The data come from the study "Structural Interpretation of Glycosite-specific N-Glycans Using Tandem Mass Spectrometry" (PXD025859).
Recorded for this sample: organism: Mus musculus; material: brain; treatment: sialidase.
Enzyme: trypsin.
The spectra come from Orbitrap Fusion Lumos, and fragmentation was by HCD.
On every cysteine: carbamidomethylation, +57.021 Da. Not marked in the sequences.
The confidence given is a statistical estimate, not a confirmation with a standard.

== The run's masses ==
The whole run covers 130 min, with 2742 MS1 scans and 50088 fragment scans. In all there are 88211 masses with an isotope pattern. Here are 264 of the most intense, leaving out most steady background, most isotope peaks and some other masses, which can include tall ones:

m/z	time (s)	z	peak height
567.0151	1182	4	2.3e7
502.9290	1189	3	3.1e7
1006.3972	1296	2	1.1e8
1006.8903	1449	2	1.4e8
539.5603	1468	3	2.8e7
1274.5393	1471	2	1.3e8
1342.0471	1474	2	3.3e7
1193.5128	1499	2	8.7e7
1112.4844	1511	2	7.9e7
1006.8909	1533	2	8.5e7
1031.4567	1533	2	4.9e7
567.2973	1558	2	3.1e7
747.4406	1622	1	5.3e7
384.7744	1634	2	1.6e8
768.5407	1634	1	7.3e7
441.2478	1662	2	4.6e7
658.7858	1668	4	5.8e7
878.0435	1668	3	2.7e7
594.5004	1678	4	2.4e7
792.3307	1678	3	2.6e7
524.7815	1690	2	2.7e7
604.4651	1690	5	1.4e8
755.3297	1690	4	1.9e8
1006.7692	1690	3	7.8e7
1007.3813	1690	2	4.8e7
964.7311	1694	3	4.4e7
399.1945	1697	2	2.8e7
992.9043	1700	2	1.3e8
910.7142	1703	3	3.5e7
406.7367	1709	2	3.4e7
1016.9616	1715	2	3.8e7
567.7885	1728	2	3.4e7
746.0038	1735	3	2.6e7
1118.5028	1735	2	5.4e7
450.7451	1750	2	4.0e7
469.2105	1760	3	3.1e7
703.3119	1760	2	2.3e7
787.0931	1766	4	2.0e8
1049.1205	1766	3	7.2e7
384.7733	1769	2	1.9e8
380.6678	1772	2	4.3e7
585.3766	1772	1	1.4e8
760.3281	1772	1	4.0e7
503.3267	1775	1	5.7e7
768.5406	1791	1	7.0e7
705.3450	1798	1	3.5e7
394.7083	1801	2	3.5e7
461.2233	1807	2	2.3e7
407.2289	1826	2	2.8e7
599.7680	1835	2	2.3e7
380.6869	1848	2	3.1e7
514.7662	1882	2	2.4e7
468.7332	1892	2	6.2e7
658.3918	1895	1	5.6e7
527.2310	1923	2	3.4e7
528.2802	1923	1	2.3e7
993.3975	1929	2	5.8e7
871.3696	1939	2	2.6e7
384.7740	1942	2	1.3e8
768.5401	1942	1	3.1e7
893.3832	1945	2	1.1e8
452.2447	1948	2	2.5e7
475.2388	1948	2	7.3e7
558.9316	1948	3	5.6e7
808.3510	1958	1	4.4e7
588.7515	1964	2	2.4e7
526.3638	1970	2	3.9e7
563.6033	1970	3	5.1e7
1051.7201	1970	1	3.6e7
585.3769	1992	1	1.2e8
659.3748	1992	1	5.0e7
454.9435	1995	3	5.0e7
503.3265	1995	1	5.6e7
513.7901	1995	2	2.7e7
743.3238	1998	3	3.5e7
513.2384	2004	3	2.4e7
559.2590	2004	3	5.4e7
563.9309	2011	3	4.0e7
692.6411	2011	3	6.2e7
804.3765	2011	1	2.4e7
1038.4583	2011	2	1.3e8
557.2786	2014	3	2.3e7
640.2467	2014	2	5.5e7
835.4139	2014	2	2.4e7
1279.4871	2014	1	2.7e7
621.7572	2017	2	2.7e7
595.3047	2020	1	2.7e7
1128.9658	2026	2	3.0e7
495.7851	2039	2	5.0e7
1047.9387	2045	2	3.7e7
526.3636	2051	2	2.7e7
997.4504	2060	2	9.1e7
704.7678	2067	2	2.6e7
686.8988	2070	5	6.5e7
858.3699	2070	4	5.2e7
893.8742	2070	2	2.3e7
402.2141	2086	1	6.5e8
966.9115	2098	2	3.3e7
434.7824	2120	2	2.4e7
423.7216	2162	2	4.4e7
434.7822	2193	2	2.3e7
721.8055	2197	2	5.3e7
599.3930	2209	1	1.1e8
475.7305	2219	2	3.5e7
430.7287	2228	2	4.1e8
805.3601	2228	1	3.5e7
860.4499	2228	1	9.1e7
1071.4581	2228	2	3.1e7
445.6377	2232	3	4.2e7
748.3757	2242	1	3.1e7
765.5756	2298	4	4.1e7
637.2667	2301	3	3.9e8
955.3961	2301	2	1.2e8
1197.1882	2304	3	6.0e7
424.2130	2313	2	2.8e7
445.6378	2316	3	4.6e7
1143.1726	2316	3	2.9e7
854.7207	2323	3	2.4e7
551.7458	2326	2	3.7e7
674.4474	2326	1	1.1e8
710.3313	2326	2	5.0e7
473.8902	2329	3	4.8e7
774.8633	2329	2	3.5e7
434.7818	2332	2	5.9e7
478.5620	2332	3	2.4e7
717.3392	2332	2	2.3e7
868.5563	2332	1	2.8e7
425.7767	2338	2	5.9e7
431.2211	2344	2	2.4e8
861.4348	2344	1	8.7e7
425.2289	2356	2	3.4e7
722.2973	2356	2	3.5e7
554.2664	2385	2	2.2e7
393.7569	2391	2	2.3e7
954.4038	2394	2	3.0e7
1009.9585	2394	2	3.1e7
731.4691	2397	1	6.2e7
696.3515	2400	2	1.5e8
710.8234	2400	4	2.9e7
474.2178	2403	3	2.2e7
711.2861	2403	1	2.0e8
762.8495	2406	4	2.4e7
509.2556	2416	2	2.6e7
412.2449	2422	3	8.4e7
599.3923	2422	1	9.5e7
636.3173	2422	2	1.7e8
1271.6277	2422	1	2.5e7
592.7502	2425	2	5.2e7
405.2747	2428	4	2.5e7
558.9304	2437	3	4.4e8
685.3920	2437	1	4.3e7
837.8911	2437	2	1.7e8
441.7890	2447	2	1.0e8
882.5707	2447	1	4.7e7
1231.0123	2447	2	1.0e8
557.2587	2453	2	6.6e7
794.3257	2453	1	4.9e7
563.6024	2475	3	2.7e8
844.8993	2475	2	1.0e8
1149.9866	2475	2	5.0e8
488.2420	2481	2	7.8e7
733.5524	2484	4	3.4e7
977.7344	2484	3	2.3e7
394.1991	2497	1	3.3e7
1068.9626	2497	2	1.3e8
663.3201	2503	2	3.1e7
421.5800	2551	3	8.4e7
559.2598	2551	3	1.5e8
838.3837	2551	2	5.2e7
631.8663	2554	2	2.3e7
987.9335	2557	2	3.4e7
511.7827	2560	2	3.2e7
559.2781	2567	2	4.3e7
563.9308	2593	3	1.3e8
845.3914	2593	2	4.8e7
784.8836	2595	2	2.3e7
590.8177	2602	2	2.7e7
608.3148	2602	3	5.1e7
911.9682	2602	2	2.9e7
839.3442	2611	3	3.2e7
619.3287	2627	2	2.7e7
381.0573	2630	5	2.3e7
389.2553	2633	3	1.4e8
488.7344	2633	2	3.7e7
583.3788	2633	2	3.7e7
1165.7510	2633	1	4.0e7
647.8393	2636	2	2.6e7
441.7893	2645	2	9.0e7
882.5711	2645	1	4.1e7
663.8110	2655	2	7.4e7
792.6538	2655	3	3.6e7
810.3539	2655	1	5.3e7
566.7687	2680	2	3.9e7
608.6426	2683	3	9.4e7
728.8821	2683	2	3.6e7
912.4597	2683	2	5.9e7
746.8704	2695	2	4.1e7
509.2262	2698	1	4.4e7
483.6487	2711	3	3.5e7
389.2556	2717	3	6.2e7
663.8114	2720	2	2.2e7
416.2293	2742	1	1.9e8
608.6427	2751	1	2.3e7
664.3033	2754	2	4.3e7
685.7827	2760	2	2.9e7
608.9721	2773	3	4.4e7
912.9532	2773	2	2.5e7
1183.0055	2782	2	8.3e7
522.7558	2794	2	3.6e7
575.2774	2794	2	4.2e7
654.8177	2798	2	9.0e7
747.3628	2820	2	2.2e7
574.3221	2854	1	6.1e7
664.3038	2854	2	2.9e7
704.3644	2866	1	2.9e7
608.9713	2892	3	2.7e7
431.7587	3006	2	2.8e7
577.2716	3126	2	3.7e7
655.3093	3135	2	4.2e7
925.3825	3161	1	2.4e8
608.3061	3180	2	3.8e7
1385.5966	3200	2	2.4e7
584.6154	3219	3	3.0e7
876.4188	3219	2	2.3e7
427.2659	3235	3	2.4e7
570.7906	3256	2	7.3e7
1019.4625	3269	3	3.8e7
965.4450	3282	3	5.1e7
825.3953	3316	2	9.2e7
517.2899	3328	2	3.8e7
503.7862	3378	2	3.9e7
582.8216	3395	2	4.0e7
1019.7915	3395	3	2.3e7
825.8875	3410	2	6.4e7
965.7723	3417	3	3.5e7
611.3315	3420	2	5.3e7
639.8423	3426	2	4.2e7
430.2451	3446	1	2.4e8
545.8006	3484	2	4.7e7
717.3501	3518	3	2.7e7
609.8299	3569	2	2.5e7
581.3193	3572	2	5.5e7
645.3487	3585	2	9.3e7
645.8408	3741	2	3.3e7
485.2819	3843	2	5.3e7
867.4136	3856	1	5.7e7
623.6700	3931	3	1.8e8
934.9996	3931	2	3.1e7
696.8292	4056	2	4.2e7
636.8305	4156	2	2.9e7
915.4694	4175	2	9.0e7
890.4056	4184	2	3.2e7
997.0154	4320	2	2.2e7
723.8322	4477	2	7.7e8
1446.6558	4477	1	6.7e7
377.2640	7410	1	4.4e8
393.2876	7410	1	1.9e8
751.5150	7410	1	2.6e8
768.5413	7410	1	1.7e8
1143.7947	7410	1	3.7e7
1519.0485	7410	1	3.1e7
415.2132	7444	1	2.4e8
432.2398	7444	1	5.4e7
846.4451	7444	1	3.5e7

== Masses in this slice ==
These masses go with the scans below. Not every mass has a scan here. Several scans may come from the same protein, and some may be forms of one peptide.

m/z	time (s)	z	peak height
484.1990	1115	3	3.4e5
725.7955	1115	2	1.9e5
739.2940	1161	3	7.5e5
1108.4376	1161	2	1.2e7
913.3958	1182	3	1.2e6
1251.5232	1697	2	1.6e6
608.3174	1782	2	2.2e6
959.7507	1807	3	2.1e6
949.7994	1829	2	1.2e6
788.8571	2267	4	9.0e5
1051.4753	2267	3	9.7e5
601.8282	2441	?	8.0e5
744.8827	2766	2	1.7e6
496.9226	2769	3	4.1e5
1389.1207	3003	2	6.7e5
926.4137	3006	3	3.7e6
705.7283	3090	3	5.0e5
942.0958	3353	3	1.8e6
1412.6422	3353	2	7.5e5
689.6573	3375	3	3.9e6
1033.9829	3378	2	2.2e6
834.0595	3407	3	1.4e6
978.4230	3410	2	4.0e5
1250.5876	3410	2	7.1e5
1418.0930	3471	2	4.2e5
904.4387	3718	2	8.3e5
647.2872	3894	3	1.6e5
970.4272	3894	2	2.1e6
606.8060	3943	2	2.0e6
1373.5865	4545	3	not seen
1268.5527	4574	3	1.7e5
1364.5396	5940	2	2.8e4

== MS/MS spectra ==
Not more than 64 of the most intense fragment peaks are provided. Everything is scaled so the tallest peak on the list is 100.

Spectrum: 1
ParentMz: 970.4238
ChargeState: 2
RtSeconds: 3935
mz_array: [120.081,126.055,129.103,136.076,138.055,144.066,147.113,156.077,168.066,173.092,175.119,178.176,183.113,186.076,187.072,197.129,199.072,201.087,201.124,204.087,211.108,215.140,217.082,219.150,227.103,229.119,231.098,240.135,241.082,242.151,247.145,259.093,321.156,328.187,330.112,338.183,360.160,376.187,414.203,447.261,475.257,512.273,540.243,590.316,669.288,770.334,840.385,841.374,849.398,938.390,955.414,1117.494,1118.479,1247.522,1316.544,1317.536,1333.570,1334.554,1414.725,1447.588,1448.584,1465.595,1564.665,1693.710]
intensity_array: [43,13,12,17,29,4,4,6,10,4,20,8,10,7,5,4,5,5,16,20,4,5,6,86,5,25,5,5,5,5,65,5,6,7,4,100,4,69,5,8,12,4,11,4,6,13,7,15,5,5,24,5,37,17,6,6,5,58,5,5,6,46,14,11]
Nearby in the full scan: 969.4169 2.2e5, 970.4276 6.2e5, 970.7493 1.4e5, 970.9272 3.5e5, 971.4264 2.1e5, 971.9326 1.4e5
Rank 1: FVEVMSEYNATQ(deam)SDYR
Certainty: 99%
From: Syntaxin-1A (Stx1a, O35526)
Fragment matches:
mz,ion
175.119,y1
338.183,y2
540.243,y4
669.288,y5
770.334,y6
841.374,y7
955.414,y8
1118.479,y9
1247.522,y10
1334.554,y11
1465.595,y12
1564.665,y13
1693.710,y14
247.145,b2
376.187,b3
475.257,b4
321.156,y2-NH3
938.390,y8-NH3
1316.544,y11-H2O
1317.536,y11-NH3
1447.588,y12-H2O
219.150,a2
447.261,a4
173.092,int AT
199.072,int SE-H2O
201.124,int VE-CO
211.108,int VE-H2O
217.082,int SE
229.119,int VE
231.098,int TQ(deam)
328.187,int VEV
360.160,int EVM
120.081,immonium F
136.076,immonium Y
1448.584,y12-H2O isotope

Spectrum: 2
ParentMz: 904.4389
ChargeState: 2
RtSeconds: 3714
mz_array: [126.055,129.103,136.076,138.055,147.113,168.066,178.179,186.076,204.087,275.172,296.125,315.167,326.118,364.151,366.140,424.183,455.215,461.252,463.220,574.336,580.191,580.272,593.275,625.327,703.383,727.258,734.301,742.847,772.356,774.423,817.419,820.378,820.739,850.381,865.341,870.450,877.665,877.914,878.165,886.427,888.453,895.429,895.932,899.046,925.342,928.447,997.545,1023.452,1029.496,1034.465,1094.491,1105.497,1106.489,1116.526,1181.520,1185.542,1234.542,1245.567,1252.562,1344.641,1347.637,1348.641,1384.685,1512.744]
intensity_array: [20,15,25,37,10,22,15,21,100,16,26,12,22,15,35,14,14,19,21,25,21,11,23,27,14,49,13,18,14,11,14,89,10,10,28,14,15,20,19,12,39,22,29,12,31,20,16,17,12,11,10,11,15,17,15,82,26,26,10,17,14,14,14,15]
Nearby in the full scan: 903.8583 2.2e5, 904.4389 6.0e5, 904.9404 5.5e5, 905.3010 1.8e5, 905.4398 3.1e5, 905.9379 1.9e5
Rank 1: GSVAAGLASAGGGGSGAGVGAYGG
Certainty: 90%
From: Voltage-dependent calcium channel gamma-8 subunit (Cacng8, Q8VHW2)
Fragment matches:
mz,ion
296.125,y3
424.183,y5
580.272,y7
1023.452,y14
1094.491,y15
1181.520,y16
1252.562,y17
315.167,b4
1384.685,b19
1512.744,b21
1234.542,y17-H2O
1347.637,y18-H2O
895.429,parent-H2O++
136.076,immonium Y
895.932,parent-H2O++ isotope
1348.641,y18-H2O isotope

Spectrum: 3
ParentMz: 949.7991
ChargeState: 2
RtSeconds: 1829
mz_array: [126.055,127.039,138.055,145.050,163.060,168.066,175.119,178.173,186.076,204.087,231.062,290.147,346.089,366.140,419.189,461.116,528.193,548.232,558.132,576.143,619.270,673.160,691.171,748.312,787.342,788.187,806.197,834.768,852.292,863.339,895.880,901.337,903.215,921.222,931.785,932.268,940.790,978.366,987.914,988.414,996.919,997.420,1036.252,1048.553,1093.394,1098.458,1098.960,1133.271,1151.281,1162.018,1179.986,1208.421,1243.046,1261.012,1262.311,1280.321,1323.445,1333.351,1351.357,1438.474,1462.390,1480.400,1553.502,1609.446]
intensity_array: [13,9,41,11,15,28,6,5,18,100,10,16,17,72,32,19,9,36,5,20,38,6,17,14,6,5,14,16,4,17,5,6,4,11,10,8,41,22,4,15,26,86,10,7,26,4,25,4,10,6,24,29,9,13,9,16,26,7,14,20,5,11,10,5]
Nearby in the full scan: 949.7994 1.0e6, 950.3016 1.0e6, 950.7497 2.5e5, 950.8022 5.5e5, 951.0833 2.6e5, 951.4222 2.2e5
Rank 1: DDDDDDDDDDEAEEDR
Certainty: 99%
From: HCLS1-associated protein X-1 (Hax1, O35387)
Fragment matches:
mz,ion
175.119,y1
290.147,y2
419.189,y3
548.232,y4
619.270,y5
748.312,y6
863.339,y7
978.366,y8
1093.394,y9
1208.421,y10
1323.445,y11
1438.474,y12
1553.502,y13
834.768,y14++
231.062,b2
346.089,b3
461.116,b4
576.143,b5
691.171,b6
806.197,b7
921.222,b8
1036.252,b9
1151.281,b10
1280.321,b11
1351.357,b12
1480.400,b13
1609.446,b14
558.132,b5-H2O
673.160,b6-H2O
788.187,b7-H2O
903.215,b8-H2O
1133.271,b10-H2O
1262.311,b11-H2O
1333.351,b12-H2O
1462.390,b13-H2O
940.790,parent-H2O++

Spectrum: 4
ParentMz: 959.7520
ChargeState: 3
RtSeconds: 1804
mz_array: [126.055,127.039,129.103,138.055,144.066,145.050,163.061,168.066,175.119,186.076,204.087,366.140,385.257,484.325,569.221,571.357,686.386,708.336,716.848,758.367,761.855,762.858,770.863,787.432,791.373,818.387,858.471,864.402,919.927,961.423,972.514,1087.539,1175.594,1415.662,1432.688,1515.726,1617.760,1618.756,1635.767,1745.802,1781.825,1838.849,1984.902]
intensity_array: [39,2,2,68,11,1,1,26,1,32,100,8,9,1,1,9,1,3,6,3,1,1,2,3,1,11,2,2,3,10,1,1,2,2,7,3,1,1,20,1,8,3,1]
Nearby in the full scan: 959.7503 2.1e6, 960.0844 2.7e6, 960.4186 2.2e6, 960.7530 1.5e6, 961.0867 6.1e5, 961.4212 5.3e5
Rank 1: GCKDNATDSVPLR, glycosylated (about 1445 Da of glycan, composition uncertain)
Certainty: 90%
From: Prolow-density lipoprotein receptor-related protein 1 (Lrp1, Q91ZX7)
Fragment matches:
mz,ion
175.119,y1
385.257,y3
484.325,y4
571.357,y5
686.386,y6
787.432,y7
858.471,y8
972.514,y9
1087.539,y10
138.055,HexNAc fragment
144.066,HexNAc fragment
168.066,HexNAc-2H2O
186.076,HexNAc-H2O
204.087,HexNAc
366.140,HexHexNAc
716.848,Y0++
818.387,Y1++
919.927,Y2++
1432.688,Y0
1635.767,Y1
1781.825,Y1+Fuc
1838.849,Y2
1984.902,Y2+Fuc

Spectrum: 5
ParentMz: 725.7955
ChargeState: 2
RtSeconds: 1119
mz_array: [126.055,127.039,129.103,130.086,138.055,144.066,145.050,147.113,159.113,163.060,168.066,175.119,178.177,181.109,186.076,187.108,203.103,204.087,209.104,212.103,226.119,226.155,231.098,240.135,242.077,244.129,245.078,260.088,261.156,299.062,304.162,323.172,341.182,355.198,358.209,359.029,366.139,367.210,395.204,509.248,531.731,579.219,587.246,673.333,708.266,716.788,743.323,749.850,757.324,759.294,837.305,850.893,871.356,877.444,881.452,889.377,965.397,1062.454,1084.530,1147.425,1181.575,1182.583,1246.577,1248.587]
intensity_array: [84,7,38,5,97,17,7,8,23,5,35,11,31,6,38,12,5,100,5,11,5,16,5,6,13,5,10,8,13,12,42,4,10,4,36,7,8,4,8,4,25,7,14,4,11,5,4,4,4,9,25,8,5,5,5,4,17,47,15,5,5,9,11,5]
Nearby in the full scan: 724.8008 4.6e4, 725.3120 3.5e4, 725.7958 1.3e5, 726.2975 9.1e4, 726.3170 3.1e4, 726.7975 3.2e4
Rank 1: GSDEPKEECDER
Certainty: 99%
From: Prolow-density lipoprotein receptor-related protein 1 (Lrp1, Q91ZX7)
Fragment matches:
mz,ion
175.119,y1
304.162,y2
579.219,y4
708.266,y5
837.305,y6
965.397,y7
1062.454,y8
531.731,y8++
260.088,b3
743.323,b7
1147.425,b10
587.246,y9-H2O++
242.077,b3-H2O
716.788,parent-H2O++
355.198,int EPK
759.294,int PKEECD

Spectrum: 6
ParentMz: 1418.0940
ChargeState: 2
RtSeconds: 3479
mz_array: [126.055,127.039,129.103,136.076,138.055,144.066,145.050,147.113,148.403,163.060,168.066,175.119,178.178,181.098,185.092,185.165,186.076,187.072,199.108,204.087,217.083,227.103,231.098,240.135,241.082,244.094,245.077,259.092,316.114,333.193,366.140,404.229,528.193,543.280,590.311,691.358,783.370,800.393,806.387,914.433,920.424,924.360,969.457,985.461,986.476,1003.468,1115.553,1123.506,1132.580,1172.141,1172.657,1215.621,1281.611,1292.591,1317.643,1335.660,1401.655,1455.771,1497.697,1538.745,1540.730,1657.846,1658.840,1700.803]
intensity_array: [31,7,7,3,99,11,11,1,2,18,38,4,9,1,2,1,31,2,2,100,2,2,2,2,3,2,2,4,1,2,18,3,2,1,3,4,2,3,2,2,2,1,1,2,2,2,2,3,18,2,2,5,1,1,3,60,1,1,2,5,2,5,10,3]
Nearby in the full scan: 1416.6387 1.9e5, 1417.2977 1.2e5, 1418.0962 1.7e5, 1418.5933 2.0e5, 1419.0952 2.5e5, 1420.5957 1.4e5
Rank 1: VINDTWAWK plus an N-glycan near 1703 Da; its composition is open
Certainty: 90%
From: Hypoxia up-regulated protein 1 (Hyou1, Q9JKR6)
Fragment matches:
mz,ion
147.113,y1
333.193,y2
404.229,y3
590.311,y4
691.358,y5
806.387,y6
920.424,y7
543.280,b5
800.393,b7
986.476,b8
129.103,y1-H2O
783.370,b7-NH3
969.457,b8-NH3
185.165,a2
138.055,HexNAc fragment
144.066,HexNAc fragment
168.066,HexNAc-2H2O
186.076,HexNAc-H2O
204.087,HexNAc
366.140,HexHexNAc
528.193,Hex2HexNAc
1132.580,Y0
1335.660,Y1
1538.745,Y2
1700.803,Y3
217.083,int DT

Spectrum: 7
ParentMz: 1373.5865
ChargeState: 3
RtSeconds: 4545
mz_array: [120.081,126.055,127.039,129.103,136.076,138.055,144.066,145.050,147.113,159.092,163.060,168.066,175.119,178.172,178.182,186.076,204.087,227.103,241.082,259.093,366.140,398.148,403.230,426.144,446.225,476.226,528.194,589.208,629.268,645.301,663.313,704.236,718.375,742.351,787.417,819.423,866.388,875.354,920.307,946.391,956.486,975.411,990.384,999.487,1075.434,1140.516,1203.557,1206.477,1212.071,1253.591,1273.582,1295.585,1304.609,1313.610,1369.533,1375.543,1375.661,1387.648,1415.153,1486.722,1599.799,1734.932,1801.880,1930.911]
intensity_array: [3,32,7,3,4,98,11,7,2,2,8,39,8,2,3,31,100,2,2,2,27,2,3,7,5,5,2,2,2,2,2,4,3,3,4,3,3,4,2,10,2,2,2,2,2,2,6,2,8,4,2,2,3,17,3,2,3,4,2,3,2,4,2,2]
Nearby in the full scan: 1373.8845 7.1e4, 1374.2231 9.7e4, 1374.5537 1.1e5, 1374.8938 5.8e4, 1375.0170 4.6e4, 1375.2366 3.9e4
Rank 1: GNYDFVEAMIVNNHTSLDVER plus an N-glycan near 1696 Da; its composition is open
Certainty: 90%
From: Neutral cholesterol ester hydrolase 1 (Nceh1, Q8BLF1)
Fragment matches:
mz,ion
175.119,y1
403.230,y3
718.375,y6
819.423,y7
956.486,y8
1140.516,b10
138.055,HexNAc fragment
144.066,HexNAc fragment
168.066,HexNAc-2H2O
186.076,HexNAc-H2O
204.087,HexNAc
366.140,HexHexNAc
528.194,Hex2HexNAc
1212.071,Y0++
1313.610,Y1++
1415.153,Y2++
120.081,immonium F
136.076,immonium Y

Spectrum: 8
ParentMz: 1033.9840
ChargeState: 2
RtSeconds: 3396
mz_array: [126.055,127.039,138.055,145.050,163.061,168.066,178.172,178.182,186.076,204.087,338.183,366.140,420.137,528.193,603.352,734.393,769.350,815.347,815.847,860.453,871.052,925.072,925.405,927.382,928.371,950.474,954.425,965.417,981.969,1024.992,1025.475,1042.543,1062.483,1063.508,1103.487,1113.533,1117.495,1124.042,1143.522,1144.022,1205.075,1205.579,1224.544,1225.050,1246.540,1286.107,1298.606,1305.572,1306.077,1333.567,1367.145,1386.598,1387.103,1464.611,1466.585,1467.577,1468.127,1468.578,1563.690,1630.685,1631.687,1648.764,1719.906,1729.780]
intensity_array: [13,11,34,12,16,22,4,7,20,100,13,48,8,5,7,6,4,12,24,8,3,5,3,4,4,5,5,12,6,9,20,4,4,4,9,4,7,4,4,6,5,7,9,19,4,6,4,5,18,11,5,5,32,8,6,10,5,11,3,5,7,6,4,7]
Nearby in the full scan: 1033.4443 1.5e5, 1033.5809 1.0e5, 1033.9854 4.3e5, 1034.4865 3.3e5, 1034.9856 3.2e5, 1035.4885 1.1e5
Rank 1: KFVEVMSEYNATQSDYR
Certainty: 99%
From: Syntaxin-1A (Stx1a, O35526)
Fragment matches:
mz,ion
338.183,y2
769.350,y6
954.425,y8
1117.495,y9
1246.540,y10
1333.567,y11
1464.611,y12
1563.690,y13
603.352,b5
734.393,b6
950.474,b8
1113.533,b9
1298.606,b11
1729.780,b15
1025.475,parent-NH3++

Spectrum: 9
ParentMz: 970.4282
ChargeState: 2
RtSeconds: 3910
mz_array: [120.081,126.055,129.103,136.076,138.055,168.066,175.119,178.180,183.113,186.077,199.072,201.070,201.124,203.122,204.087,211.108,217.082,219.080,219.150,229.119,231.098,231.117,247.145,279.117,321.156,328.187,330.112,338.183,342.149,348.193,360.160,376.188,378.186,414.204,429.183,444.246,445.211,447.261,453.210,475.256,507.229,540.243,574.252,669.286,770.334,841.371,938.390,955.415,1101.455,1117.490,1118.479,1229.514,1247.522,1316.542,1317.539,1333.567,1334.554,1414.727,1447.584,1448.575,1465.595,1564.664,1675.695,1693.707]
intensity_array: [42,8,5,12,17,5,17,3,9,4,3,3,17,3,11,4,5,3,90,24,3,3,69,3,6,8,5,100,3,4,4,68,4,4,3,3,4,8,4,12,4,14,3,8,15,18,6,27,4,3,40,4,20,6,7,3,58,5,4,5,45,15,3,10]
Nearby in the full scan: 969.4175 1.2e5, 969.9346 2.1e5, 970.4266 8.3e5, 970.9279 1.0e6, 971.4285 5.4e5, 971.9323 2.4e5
The same precursor as scan 1 and at about the same time. Shared peaks include scan 1's y7, y8, y9, y10, y11, y12, y13 and y14.
Rank 1: FVEVMSEYNATQ(deam)SDYR
Certainty: 99%
From: Syntaxin-1A (Stx1a, O35526)
Fragment matches:
mz,ion
175.119,y1
338.183,y2
453.210,y3
540.243,y4
669.286,y5
770.334,y6
841.371,y7
955.415,y8
1118.479,y9
1247.522,y10
1334.554,y11
1465.595,y12
1564.664,y13
1693.707,y14
247.145,b2
376.188,b3
475.256,b4
321.156,y2-NH3
938.390,y8-NH3
1101.455,y9-NH3
1229.514,y10-H2O
1316.542,y11-H2O
1317.539,y11-NH3
1447.584,y12-H2O
1448.575,y12-NH3
1675.695,y14-H2O
219.150,a2
348.193,a3
447.261,a4
199.072,int SE-H2O
201.070,int MS-H2O
201.124,int VE-CO
203.122,int VM-CO
211.108,int VE-H2O
217.082,int SE
219.080,int MS
229.119,int VE
231.098,int TQ(deam)
231.117,int VM
328.187,int VEV
342.149,int EVM-H2O
360.160,int EVM
120.081,immonium F
136.076,immonium Y

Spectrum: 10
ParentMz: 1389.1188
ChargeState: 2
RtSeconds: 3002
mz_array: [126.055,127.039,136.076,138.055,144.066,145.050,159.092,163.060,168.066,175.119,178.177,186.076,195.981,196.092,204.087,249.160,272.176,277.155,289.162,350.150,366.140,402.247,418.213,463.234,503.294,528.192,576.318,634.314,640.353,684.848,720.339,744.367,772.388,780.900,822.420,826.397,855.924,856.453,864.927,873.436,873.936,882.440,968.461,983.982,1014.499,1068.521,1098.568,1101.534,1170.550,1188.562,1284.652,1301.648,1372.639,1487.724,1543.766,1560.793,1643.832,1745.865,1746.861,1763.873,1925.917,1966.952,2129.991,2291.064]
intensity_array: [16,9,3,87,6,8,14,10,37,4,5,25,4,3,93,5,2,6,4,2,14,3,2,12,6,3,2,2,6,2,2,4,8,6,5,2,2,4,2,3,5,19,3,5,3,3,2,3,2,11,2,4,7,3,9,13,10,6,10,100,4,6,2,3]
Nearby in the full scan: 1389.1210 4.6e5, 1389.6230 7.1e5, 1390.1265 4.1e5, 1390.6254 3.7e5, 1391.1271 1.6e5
Rank 1: LYWISSGN(HexNAc2Hex5)HTINR
Certainty: 90%
From: Prolow-density lipoprotein receptor-related protein 1 (Lrp1, Q91ZX7)
Fragment matches:
mz,ion
175.119,y1
289.162,y2
402.247,y3
503.294,y4
640.353,y5
1098.568,y10
1284.652,y11
277.155,b2
463.234,b3
576.318,b4
968.461,y9-NH3
634.314,y11-NH3++
249.160,a2
138.055,HexNAc fragment
144.066,HexNAc fragment
168.066,HexNAc-2H2O
186.076,HexNAc-H2O
204.087,HexNAc
366.140,HexHexNAc
528.192,Hex2HexNAc
780.900,Y0++
882.440,Y1++
983.982,Y2++
1560.793,Y0
1763.873,Y1
1966.952,Y2
2291.064,Y4
350.150,int YW
136.076,immonium Y
159.092,immonium W

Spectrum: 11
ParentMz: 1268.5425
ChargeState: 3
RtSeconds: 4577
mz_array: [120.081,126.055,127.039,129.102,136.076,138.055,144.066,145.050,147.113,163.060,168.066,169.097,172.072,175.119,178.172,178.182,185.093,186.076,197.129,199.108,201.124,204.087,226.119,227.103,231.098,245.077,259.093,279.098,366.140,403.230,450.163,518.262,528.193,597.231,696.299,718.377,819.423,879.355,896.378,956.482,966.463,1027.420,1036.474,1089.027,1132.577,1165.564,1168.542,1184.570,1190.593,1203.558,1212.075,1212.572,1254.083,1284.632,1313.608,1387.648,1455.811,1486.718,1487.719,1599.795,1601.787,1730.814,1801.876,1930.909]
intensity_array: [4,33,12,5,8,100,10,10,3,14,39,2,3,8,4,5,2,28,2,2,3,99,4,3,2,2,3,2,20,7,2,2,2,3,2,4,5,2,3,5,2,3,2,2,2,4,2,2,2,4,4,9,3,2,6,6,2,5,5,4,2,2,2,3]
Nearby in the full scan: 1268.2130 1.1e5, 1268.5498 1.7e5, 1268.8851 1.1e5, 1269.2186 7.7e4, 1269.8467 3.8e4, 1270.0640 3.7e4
Rank 1: GNYDFVEAMIVNN(HexNAc2Hex6)HTSLDVER via the M+2 peak
Certainty: 90%
From: Neutral cholesterol ester hydrolase 1 (Nceh1, Q8BLF1)
Fragment matches:
mz,ion
175.119,y1
403.230,y3
518.262,y4
718.377,y6
819.423,y7
956.482,y8
1184.570,y10
172.072,b2
450.163,b4
597.231,b5
696.299,b6
896.378,b8
1027.420,b9
879.355,b8-NH3
138.055,HexNAc fragment
144.066,HexNAc fragment
168.066,HexNAc-2H2O
186.076,HexNAc-H2O
204.087,HexNAc
366.140,HexHexNAc
528.193,Hex2HexNAc
1212.075,Y0++
1313.608,Y1++
201.124,int SL
279.098,int YD
120.081,immonium F
136.076,immonium Y
1212.572,Y0++ isotope

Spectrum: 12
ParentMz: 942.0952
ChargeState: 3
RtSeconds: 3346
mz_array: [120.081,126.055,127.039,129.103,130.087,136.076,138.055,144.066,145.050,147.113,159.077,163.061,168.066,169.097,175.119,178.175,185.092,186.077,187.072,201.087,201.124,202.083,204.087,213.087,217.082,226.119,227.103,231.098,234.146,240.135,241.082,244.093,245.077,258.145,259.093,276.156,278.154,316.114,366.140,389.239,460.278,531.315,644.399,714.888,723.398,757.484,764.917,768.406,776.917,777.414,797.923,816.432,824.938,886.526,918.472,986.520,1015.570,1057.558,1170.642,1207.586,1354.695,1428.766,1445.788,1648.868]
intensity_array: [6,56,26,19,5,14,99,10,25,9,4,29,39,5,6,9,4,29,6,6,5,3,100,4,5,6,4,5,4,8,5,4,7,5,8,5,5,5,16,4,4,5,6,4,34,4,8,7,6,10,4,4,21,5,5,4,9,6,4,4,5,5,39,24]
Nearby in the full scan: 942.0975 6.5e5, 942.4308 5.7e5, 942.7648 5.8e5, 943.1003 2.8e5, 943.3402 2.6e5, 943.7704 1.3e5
Rank 1: N(HexNAc2Hex6)STKEEILAALEK
Certainty: 90%
From: Prosaposin (Psap, Q61207)
Fragment matches:
mz,ion
147.113,y1
276.156,y2
389.239,y3
460.278,y4
531.315,y5
644.399,y6
757.484,y7
886.526,y8
1015.570,y9
202.083,b2
986.520,b9
1057.558,b10
1170.642,b11
129.103,y1-H2O
130.087,y1-NH3
258.145,y2-H2O
138.055,HexNAc fragment
144.066,HexNAc fragment
168.066,HexNAc-2H2O
186.077,HexNAc-H2O
204.087,HexNAc
366.140,HexHexNAc
723.398,Y0++
824.938,Y1++
1445.788,Y0
1648.868,Y1
231.098,int EE-CO
241.082,int EE-H2O
259.093,int EE

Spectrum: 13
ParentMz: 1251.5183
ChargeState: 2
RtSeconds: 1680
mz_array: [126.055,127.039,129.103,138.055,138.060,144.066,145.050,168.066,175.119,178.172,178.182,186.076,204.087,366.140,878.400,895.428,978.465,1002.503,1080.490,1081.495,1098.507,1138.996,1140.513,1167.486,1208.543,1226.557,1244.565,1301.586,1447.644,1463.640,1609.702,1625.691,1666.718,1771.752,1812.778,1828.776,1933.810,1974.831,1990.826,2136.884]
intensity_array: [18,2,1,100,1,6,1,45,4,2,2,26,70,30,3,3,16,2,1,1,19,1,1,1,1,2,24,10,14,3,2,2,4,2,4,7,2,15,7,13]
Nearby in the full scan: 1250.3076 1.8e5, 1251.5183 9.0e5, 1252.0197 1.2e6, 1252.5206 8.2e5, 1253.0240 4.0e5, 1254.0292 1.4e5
Rank 1: no reliable match

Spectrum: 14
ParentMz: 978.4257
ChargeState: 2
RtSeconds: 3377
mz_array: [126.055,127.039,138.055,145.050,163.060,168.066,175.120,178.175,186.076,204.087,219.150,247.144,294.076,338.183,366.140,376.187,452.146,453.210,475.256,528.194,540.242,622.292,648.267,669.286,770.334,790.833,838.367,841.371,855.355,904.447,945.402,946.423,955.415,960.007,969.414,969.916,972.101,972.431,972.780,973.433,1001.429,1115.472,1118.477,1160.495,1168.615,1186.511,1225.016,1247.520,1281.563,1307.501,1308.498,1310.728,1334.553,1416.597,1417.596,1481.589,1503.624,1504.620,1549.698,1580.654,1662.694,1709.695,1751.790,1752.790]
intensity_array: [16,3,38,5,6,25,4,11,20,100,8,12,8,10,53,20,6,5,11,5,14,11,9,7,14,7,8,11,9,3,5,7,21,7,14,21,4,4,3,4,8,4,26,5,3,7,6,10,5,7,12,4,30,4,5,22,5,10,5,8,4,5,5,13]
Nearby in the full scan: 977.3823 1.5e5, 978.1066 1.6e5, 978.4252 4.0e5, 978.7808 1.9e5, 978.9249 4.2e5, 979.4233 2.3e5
Against scan 9, this peptide measures about 16.00 Da heavier. Shared peaks include scan 9's y4, y5, y6, y7, y8, y9, y10 and y11. Shifted by that mass: scan 9's y12 to 1481.589, y13 to 1580.654, y14 to 1709.695.
Rank 1: FVEVM(ox)SEYNATQ(deam)SDYR
Certainty: 99%
From: Syntaxin-1A (Stx1a, O35526)
Fragment matches:
mz,ion
175.120,y1
338.183,y2
453.210,y3
540.242,y4
669.286,y5
770.334,y6
841.371,y7
955.415,y8
1118.477,y9
1247.520,y10
1334.553,y11
1481.589,y12
1580.654,y13
790.833,y13++
1709.695,y14
855.355,y14++
247.144,b2
376.187,b3
475.256,b4
622.292,b5
838.367,b7
1001.429,b8
1115.472,b9
1186.511,b10
1416.597,b12
1503.624,b13
1417.596,y12-CH4SO
219.150,a2
973.433,a8
946.423,parent-CH4SO++
969.414,parent-H2O++
969.916,parent-NH3++

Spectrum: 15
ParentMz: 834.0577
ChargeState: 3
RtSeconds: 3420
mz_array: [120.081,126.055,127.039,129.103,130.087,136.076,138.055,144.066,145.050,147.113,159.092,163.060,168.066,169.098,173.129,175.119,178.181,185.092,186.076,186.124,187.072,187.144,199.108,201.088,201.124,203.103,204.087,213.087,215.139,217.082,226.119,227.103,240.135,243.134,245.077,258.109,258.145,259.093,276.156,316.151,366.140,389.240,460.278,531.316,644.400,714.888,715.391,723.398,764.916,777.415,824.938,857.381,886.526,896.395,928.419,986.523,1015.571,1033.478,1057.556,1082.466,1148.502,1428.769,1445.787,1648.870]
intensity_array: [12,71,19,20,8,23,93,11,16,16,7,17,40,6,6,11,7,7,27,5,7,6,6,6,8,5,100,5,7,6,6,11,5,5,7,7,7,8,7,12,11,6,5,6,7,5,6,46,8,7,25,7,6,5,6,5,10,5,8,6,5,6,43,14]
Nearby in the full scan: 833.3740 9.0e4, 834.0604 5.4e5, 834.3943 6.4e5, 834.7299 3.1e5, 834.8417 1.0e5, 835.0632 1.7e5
Rank 1: N(HexNAc2Hex4)STKEEILAALEK
Certainty: 90%
From: Prosaposin (Psap, Q61207)
Fragment matches:
mz,ion
147.113,y1
276.156,y2
389.240,y3
460.278,y4
531.316,y5
644.400,y6
886.526,y8
1015.571,y9
986.523,b9
1057.556,b10
129.103,y1-H2O
130.087,y1-NH3
258.145,y2-H2O
138.055,HexNAc fragment
144.066,HexNAc fragment
168.066,HexNAc-2H2O
186.076,HexNAc-H2O
204.087,HexNAc
366.140,HexHexNAc
723.398,Y0++
824.938,Y1++
1445.787,Y0
1648.870,Y1
215.139,int EI-CO
243.134,int EI
259.093,int EE

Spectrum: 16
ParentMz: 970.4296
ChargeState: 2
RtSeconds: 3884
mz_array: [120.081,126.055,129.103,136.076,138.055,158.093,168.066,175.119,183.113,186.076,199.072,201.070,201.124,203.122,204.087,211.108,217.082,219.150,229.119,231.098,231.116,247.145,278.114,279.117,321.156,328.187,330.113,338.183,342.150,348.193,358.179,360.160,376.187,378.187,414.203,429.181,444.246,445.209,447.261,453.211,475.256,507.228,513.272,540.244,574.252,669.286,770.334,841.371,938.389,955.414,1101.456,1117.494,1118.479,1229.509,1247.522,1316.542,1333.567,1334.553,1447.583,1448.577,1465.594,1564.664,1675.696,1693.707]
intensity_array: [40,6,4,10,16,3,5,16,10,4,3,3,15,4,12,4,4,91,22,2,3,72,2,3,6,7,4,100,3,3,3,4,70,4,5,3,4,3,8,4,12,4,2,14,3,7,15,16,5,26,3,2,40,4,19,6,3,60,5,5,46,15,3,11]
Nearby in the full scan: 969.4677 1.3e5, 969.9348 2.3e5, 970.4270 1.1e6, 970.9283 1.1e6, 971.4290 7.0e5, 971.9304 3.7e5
Same precursor as scan 9 and at about the same time. Recurring here: scan 9's y7, y8, y9, y10, y11, y12, y13 and y14.
Rank 1: FVEVMSEYNATQ(deam)SDYR
Certainty: 99%
From: Syntaxin-1A (Stx1a, O35526)
Fragment matches:
mz,ion
175.119,y1
338.183,y2
453.211,y3
540.244,y4
669.286,y5
770.334,y6
841.371,y7
955.414,y8
1118.479,y9
1247.522,y10
1334.553,y11
1465.594,y12
1564.664,y13
1693.707,y14
247.145,b2
376.187,b3
475.256,b4
158.093,y1-NH3
321.156,y2-NH3
938.389,y8-NH3
1101.456,y9-NH3
1229.509,y10-H2O
1316.542,y11-H2O
1447.583,y12-H2O
1448.577,y12-NH3
1675.696,y14-H2O
358.179,b3-H2O
219.150,a2
348.193,a3
447.261,a4
199.072,int SE-H2O
201.124,int VE-CO
203.122,int VM-CO
211.108,int VE-H2O
217.082,int SE
229.119,int VE
231.098,int TQ(deam)
231.116,int VM
278.114,int YN
328.187,int VEV
342.150,int EVM-H2O
360.160,int EVM
120.081,immonium F
136.076,immonium Y

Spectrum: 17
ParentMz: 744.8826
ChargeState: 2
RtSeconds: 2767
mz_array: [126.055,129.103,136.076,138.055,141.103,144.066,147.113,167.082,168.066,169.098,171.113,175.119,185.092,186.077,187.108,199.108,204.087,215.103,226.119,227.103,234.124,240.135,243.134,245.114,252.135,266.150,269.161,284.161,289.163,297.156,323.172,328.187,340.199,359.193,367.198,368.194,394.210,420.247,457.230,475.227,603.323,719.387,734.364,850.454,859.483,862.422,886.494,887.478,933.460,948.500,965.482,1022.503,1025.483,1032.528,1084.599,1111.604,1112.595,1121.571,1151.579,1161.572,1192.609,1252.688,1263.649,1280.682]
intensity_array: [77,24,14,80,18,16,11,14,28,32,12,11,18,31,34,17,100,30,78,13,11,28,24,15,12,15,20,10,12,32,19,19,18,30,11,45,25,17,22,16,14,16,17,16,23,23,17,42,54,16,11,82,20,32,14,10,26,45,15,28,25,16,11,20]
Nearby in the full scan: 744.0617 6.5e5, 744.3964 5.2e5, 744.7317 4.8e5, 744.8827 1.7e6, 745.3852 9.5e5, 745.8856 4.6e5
Rank 1: DVIEVAQMKGENR
Certainty: 99%
From: Prolow-density lipoprotein receptor-related protein 1 (Lrp1, Q91ZX7)
Fragment matches:
mz,ion
175.119,y1
289.163,y2
475.227,y4
603.323,y5
734.364,y6
862.422,y7
933.460,y8
1032.528,y9
1161.572,y10
215.103,b2
328.187,b3
457.230,b4
187.108,a2

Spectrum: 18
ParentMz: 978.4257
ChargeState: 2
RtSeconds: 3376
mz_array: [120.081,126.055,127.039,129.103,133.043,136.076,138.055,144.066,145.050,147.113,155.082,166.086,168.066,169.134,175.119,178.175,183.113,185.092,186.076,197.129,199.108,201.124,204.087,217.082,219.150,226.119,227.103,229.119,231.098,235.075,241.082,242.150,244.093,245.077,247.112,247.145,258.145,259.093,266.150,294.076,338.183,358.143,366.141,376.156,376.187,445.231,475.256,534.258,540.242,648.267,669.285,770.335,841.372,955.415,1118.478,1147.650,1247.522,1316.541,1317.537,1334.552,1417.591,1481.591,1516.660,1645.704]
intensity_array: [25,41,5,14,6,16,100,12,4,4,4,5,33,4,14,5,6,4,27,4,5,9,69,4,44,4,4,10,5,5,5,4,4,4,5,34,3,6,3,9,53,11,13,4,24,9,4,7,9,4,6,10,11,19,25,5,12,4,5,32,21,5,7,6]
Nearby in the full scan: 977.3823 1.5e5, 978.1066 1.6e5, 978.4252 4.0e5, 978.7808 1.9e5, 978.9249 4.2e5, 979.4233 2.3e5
Same precursor as scan 14 and at about the same time. Recurring here: scan 14's y5, y6, y7, y8, y9, y10, y11 and y12.
Rank 1: FVEVM(ox)SEYNATQ(deam)SDYR
Certainty: 99%
From: Syntaxin-1A (Stx1a, O35526)
Fragment matches:
mz,ion
175.119,y1
338.183,y2
540.242,y4
669.285,y5
770.335,y6
841.372,y7
955.415,y8
1118.478,y9
1247.522,y10
1334.552,y11
1481.591,y12
247.145,b2
376.187,b3
475.256,b4
1316.541,y11-H2O
1317.537,y11-NH3
1417.591,y12-CH4SO
1516.660,y13-CH4SO
1645.704,y14-CH4SO
219.150,a2
201.124,int VE-CO
217.082,int SE
229.119,int VE
231.098,int TQ(deam)
235.075,int M(ox)S
247.112,int VM(ox)
358.143,int EVM(ox)-H2O
376.156,int EVM(ox)
120.081,immonium F
136.076,immonium Y

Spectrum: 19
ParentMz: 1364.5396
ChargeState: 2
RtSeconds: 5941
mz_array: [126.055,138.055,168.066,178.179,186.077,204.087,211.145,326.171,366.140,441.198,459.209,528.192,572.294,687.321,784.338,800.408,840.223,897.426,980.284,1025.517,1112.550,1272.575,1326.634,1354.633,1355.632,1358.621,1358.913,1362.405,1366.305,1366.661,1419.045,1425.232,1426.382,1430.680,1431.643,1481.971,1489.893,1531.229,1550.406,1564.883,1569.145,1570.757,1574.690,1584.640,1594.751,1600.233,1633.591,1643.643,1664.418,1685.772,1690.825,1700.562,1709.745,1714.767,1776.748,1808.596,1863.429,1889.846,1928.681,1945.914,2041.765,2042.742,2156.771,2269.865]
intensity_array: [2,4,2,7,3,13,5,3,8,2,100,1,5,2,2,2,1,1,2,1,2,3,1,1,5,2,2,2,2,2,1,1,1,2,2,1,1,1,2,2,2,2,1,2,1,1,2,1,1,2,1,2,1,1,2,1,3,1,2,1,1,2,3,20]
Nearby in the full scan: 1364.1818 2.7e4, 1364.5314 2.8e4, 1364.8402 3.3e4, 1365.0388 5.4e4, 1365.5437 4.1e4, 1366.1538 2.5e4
Rank 1: M(ox)DCCTENACSKPDDDILDIPLDD
Certainty: 90%
From: Neurogranin (NRGN, Q92686, Homo sapiens)
Fragment matches:
mz,ion
459.209,y4
572.294,y5
687.321,y6
800.408,y7
1355.632,y12
1570.757,y14
1700.562,b14
1928.681,b16
2041.765,b17
2156.771,b18
2269.865,b19
441.198,y4-H2O
980.284,b8-H2O
211.145,int IP
326.171,int DIP

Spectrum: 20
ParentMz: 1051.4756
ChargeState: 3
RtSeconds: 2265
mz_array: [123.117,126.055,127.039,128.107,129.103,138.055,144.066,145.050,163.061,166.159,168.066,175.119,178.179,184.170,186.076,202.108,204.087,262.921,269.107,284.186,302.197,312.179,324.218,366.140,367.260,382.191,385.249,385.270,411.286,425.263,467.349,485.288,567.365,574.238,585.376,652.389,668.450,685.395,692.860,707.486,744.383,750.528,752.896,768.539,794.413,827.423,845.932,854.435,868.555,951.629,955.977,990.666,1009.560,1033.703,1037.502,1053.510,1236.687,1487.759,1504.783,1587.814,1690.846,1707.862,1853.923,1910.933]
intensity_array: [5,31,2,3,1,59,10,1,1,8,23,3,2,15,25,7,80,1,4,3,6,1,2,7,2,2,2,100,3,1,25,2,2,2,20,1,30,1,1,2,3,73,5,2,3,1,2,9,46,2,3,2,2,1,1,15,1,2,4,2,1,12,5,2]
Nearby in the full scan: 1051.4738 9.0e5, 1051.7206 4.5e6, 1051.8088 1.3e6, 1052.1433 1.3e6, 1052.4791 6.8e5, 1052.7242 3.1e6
Rank 1: MHIN(HexNAc5Hex3Fuc1)GSNVQVLHR
Certainty: 90%
From: Prolow-density lipoprotein receptor-related protein 1 (Lrp1, Q91ZX7)
Fragment matches:
mz,ion
175.119,y1
312.179,y2
425.263,y3
652.389,y5
1009.560,y9
1236.687,y11
269.107,b2
382.191,b3
138.055,HexNAc fragment
144.066,HexNAc fragment
168.066,HexNAc-2H2O
186.076,HexNAc-H2O
204.087,HexNAc
366.140,HexHexNAc
752.896,Y0++
854.435,Y1++
955.977,Y2++
1504.783,Y0
1707.862,Y1
1853.923,Y1+Fuc
1910.933,Y2

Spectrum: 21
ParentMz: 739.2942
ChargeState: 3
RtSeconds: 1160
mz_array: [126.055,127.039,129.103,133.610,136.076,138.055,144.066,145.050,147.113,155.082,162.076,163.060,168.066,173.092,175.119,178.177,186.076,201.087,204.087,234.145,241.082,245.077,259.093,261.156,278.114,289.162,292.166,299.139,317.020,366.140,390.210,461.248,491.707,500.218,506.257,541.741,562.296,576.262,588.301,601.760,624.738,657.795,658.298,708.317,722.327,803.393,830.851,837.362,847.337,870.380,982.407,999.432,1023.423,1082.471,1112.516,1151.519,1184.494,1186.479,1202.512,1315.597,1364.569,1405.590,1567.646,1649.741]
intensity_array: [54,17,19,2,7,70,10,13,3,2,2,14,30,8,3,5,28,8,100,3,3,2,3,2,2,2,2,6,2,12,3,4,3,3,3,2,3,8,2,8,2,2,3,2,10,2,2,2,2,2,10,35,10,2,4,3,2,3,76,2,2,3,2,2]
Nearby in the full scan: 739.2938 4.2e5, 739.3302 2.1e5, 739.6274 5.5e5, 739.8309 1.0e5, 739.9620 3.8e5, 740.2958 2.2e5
Rank 1: YN(HexNAc2Hex5)CTATNR
Certainty: 90%
From: Neural cell adhesion molecule 2 (Ncam2, O35136)
Fragment matches:
mz,ion
175.119,y1
289.162,y2
390.210,y3
461.248,y4
562.296,y5
722.327,y6
278.114,b2
138.055,HexNAc fragment
144.066,HexNAc fragment
168.066,HexNAc-2H2O
186.076,HexNAc-H2O
204.087,HexNAc
366.140,HexHexNAc
500.218,Y0++
601.760,Y1++
999.432,Y0
1202.512,Y1
1405.590,Y2
1567.646,Y3
155.082,int TA-H2O
173.092,int TA
136.076,immonium Y

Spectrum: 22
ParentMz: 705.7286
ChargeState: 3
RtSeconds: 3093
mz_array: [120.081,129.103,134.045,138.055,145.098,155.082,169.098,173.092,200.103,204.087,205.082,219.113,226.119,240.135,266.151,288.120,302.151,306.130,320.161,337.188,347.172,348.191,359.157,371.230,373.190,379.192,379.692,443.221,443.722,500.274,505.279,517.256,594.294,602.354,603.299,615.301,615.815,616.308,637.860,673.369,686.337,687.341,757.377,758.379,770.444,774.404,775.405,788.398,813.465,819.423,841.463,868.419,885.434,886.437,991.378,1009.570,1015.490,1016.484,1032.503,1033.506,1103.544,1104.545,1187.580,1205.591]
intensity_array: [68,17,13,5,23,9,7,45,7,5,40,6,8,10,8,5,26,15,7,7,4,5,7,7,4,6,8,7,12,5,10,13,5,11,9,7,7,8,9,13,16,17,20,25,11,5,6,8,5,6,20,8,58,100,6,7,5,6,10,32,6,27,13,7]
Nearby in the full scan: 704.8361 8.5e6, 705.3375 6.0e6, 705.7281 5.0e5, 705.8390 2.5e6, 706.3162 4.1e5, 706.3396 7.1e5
Rank 1: PPAAPAPAPAPPAPAAPAPGTLSK
Certainty: 90%
From: Voltage-dependent calcium channel gamma-8 subunit (Cacng8, Q8VHW2)
Fragment matches:
mz,ion
602.354,y6
770.444,y8
1009.570,y11
637.860,y14++
266.151,b3
337.188,b4
505.279,b6
673.369,b8
841.463,b10
129.103,y1-H2O
813.465,a10

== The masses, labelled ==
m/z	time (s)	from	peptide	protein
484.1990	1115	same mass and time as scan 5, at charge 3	GSDEPKEECDER	Lrp1
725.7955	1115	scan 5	GSDEPKEECDER	Lrp1
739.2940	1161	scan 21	YN(HexNAc2Hex5)CTATNR	Ncam2
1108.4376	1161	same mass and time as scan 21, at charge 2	YN(HexNAc2Hex5)CTATNR	Ncam2
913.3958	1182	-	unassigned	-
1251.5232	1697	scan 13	unassigned	-
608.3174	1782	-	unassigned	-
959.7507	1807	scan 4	GCKDNATDSVPLR plus an N-glycan near 1445 Da; its composition is open	Lrp1
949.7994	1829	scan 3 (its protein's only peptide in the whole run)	DDDDDDDDDDEAEEDR	Hax1 (rests on one peptide)
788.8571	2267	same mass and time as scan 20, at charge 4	MHIN(HexNAc5Hex3Fuc1)GSNVQVLHR	Lrp1
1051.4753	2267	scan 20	MHIN(HexNAc5Hex3Fuc1)GSNVQVLHR	Lrp1
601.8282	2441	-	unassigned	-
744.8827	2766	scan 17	DVIEVAQMKGENR	Lrp1
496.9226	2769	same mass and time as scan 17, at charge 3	DVIEVAQMKGENR	Lrp1
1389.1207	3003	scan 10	LYWISSGN(HexNAc2Hex5)HTINR	Lrp1
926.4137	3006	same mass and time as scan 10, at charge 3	LYWISSGN(HexNAc2Hex5)HTINR	Lrp1
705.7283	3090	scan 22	PPAAPAPAPAPPAPAAPAPGTLSK	Cacng8
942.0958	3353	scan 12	N(HexNAc2Hex6)STKEEILAALEK	Psap
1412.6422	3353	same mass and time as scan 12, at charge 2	N(HexNAc2Hex6)STKEEILAALEK	Psap
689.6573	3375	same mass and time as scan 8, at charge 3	KFVEVMSEYNATQSDYR	Stx1a
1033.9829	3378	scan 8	KFVEVMSEYNATQSDYR	Stx1a
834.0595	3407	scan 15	N(HexNAc2Hex4)STKEEILAALEK	Psap
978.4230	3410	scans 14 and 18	FVEVM(ox)SEYNATQ(deam)SDYR	Stx1a
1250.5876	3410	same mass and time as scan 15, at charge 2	N(HexNAc2Hex4)STKEEILAALEK	Psap
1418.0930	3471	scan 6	VINDTWAWK carrying about 1703 Da of N-glycan of unsettled composition	Hyou1
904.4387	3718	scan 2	GSVAAGLASAGGGGSGAGVGAYGG	Cacng8
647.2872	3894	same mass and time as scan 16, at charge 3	FVEVMSEYNATQ(deam)SDYR	Stx1a
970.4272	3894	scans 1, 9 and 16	FVEVMSEYNATQ(deam)SDYR	Stx1a
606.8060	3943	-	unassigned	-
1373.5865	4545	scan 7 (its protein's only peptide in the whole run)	GNYDFVEAMIVNNHTSLDVER, glycosylated (about 1696 Da of glycan, composition uncertain)	Nceh1 (rests on one peptide)
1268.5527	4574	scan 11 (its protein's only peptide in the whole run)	GNYDFVEAMIVNN(HexNAc2Hex6)HTSLDVER via the M+2 peak	Nceh1 (rests on one peptide)
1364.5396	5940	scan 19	M(ox)DCCTENACSKPDDDILDIPLDD	NRGN

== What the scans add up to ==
- Scans 1, 8, 9, 14, 16 and 18: 2 peptides of Syntaxin-1A (Stx1a, O35526). These scans cover residues 126-142 of its 288 residues.
- Scans 2 and 22: 2 peptides of Voltage-dependent calcium channel gamma-8 subunit (Cacng8, Q8VHW2). These scans cover residues 316-339 and 383-406 of its 423 residues.
- Scans 4, 5, 10, 17 and 20: 5 peptides of Prolow-density lipoprotein receptor-related protein 1 (Lrp1, Q91ZX7). These scans cover residues 1757-1769, 2124-2136, 3087-3099, 3524-3535 and 3981-3993 of its 4545 residues.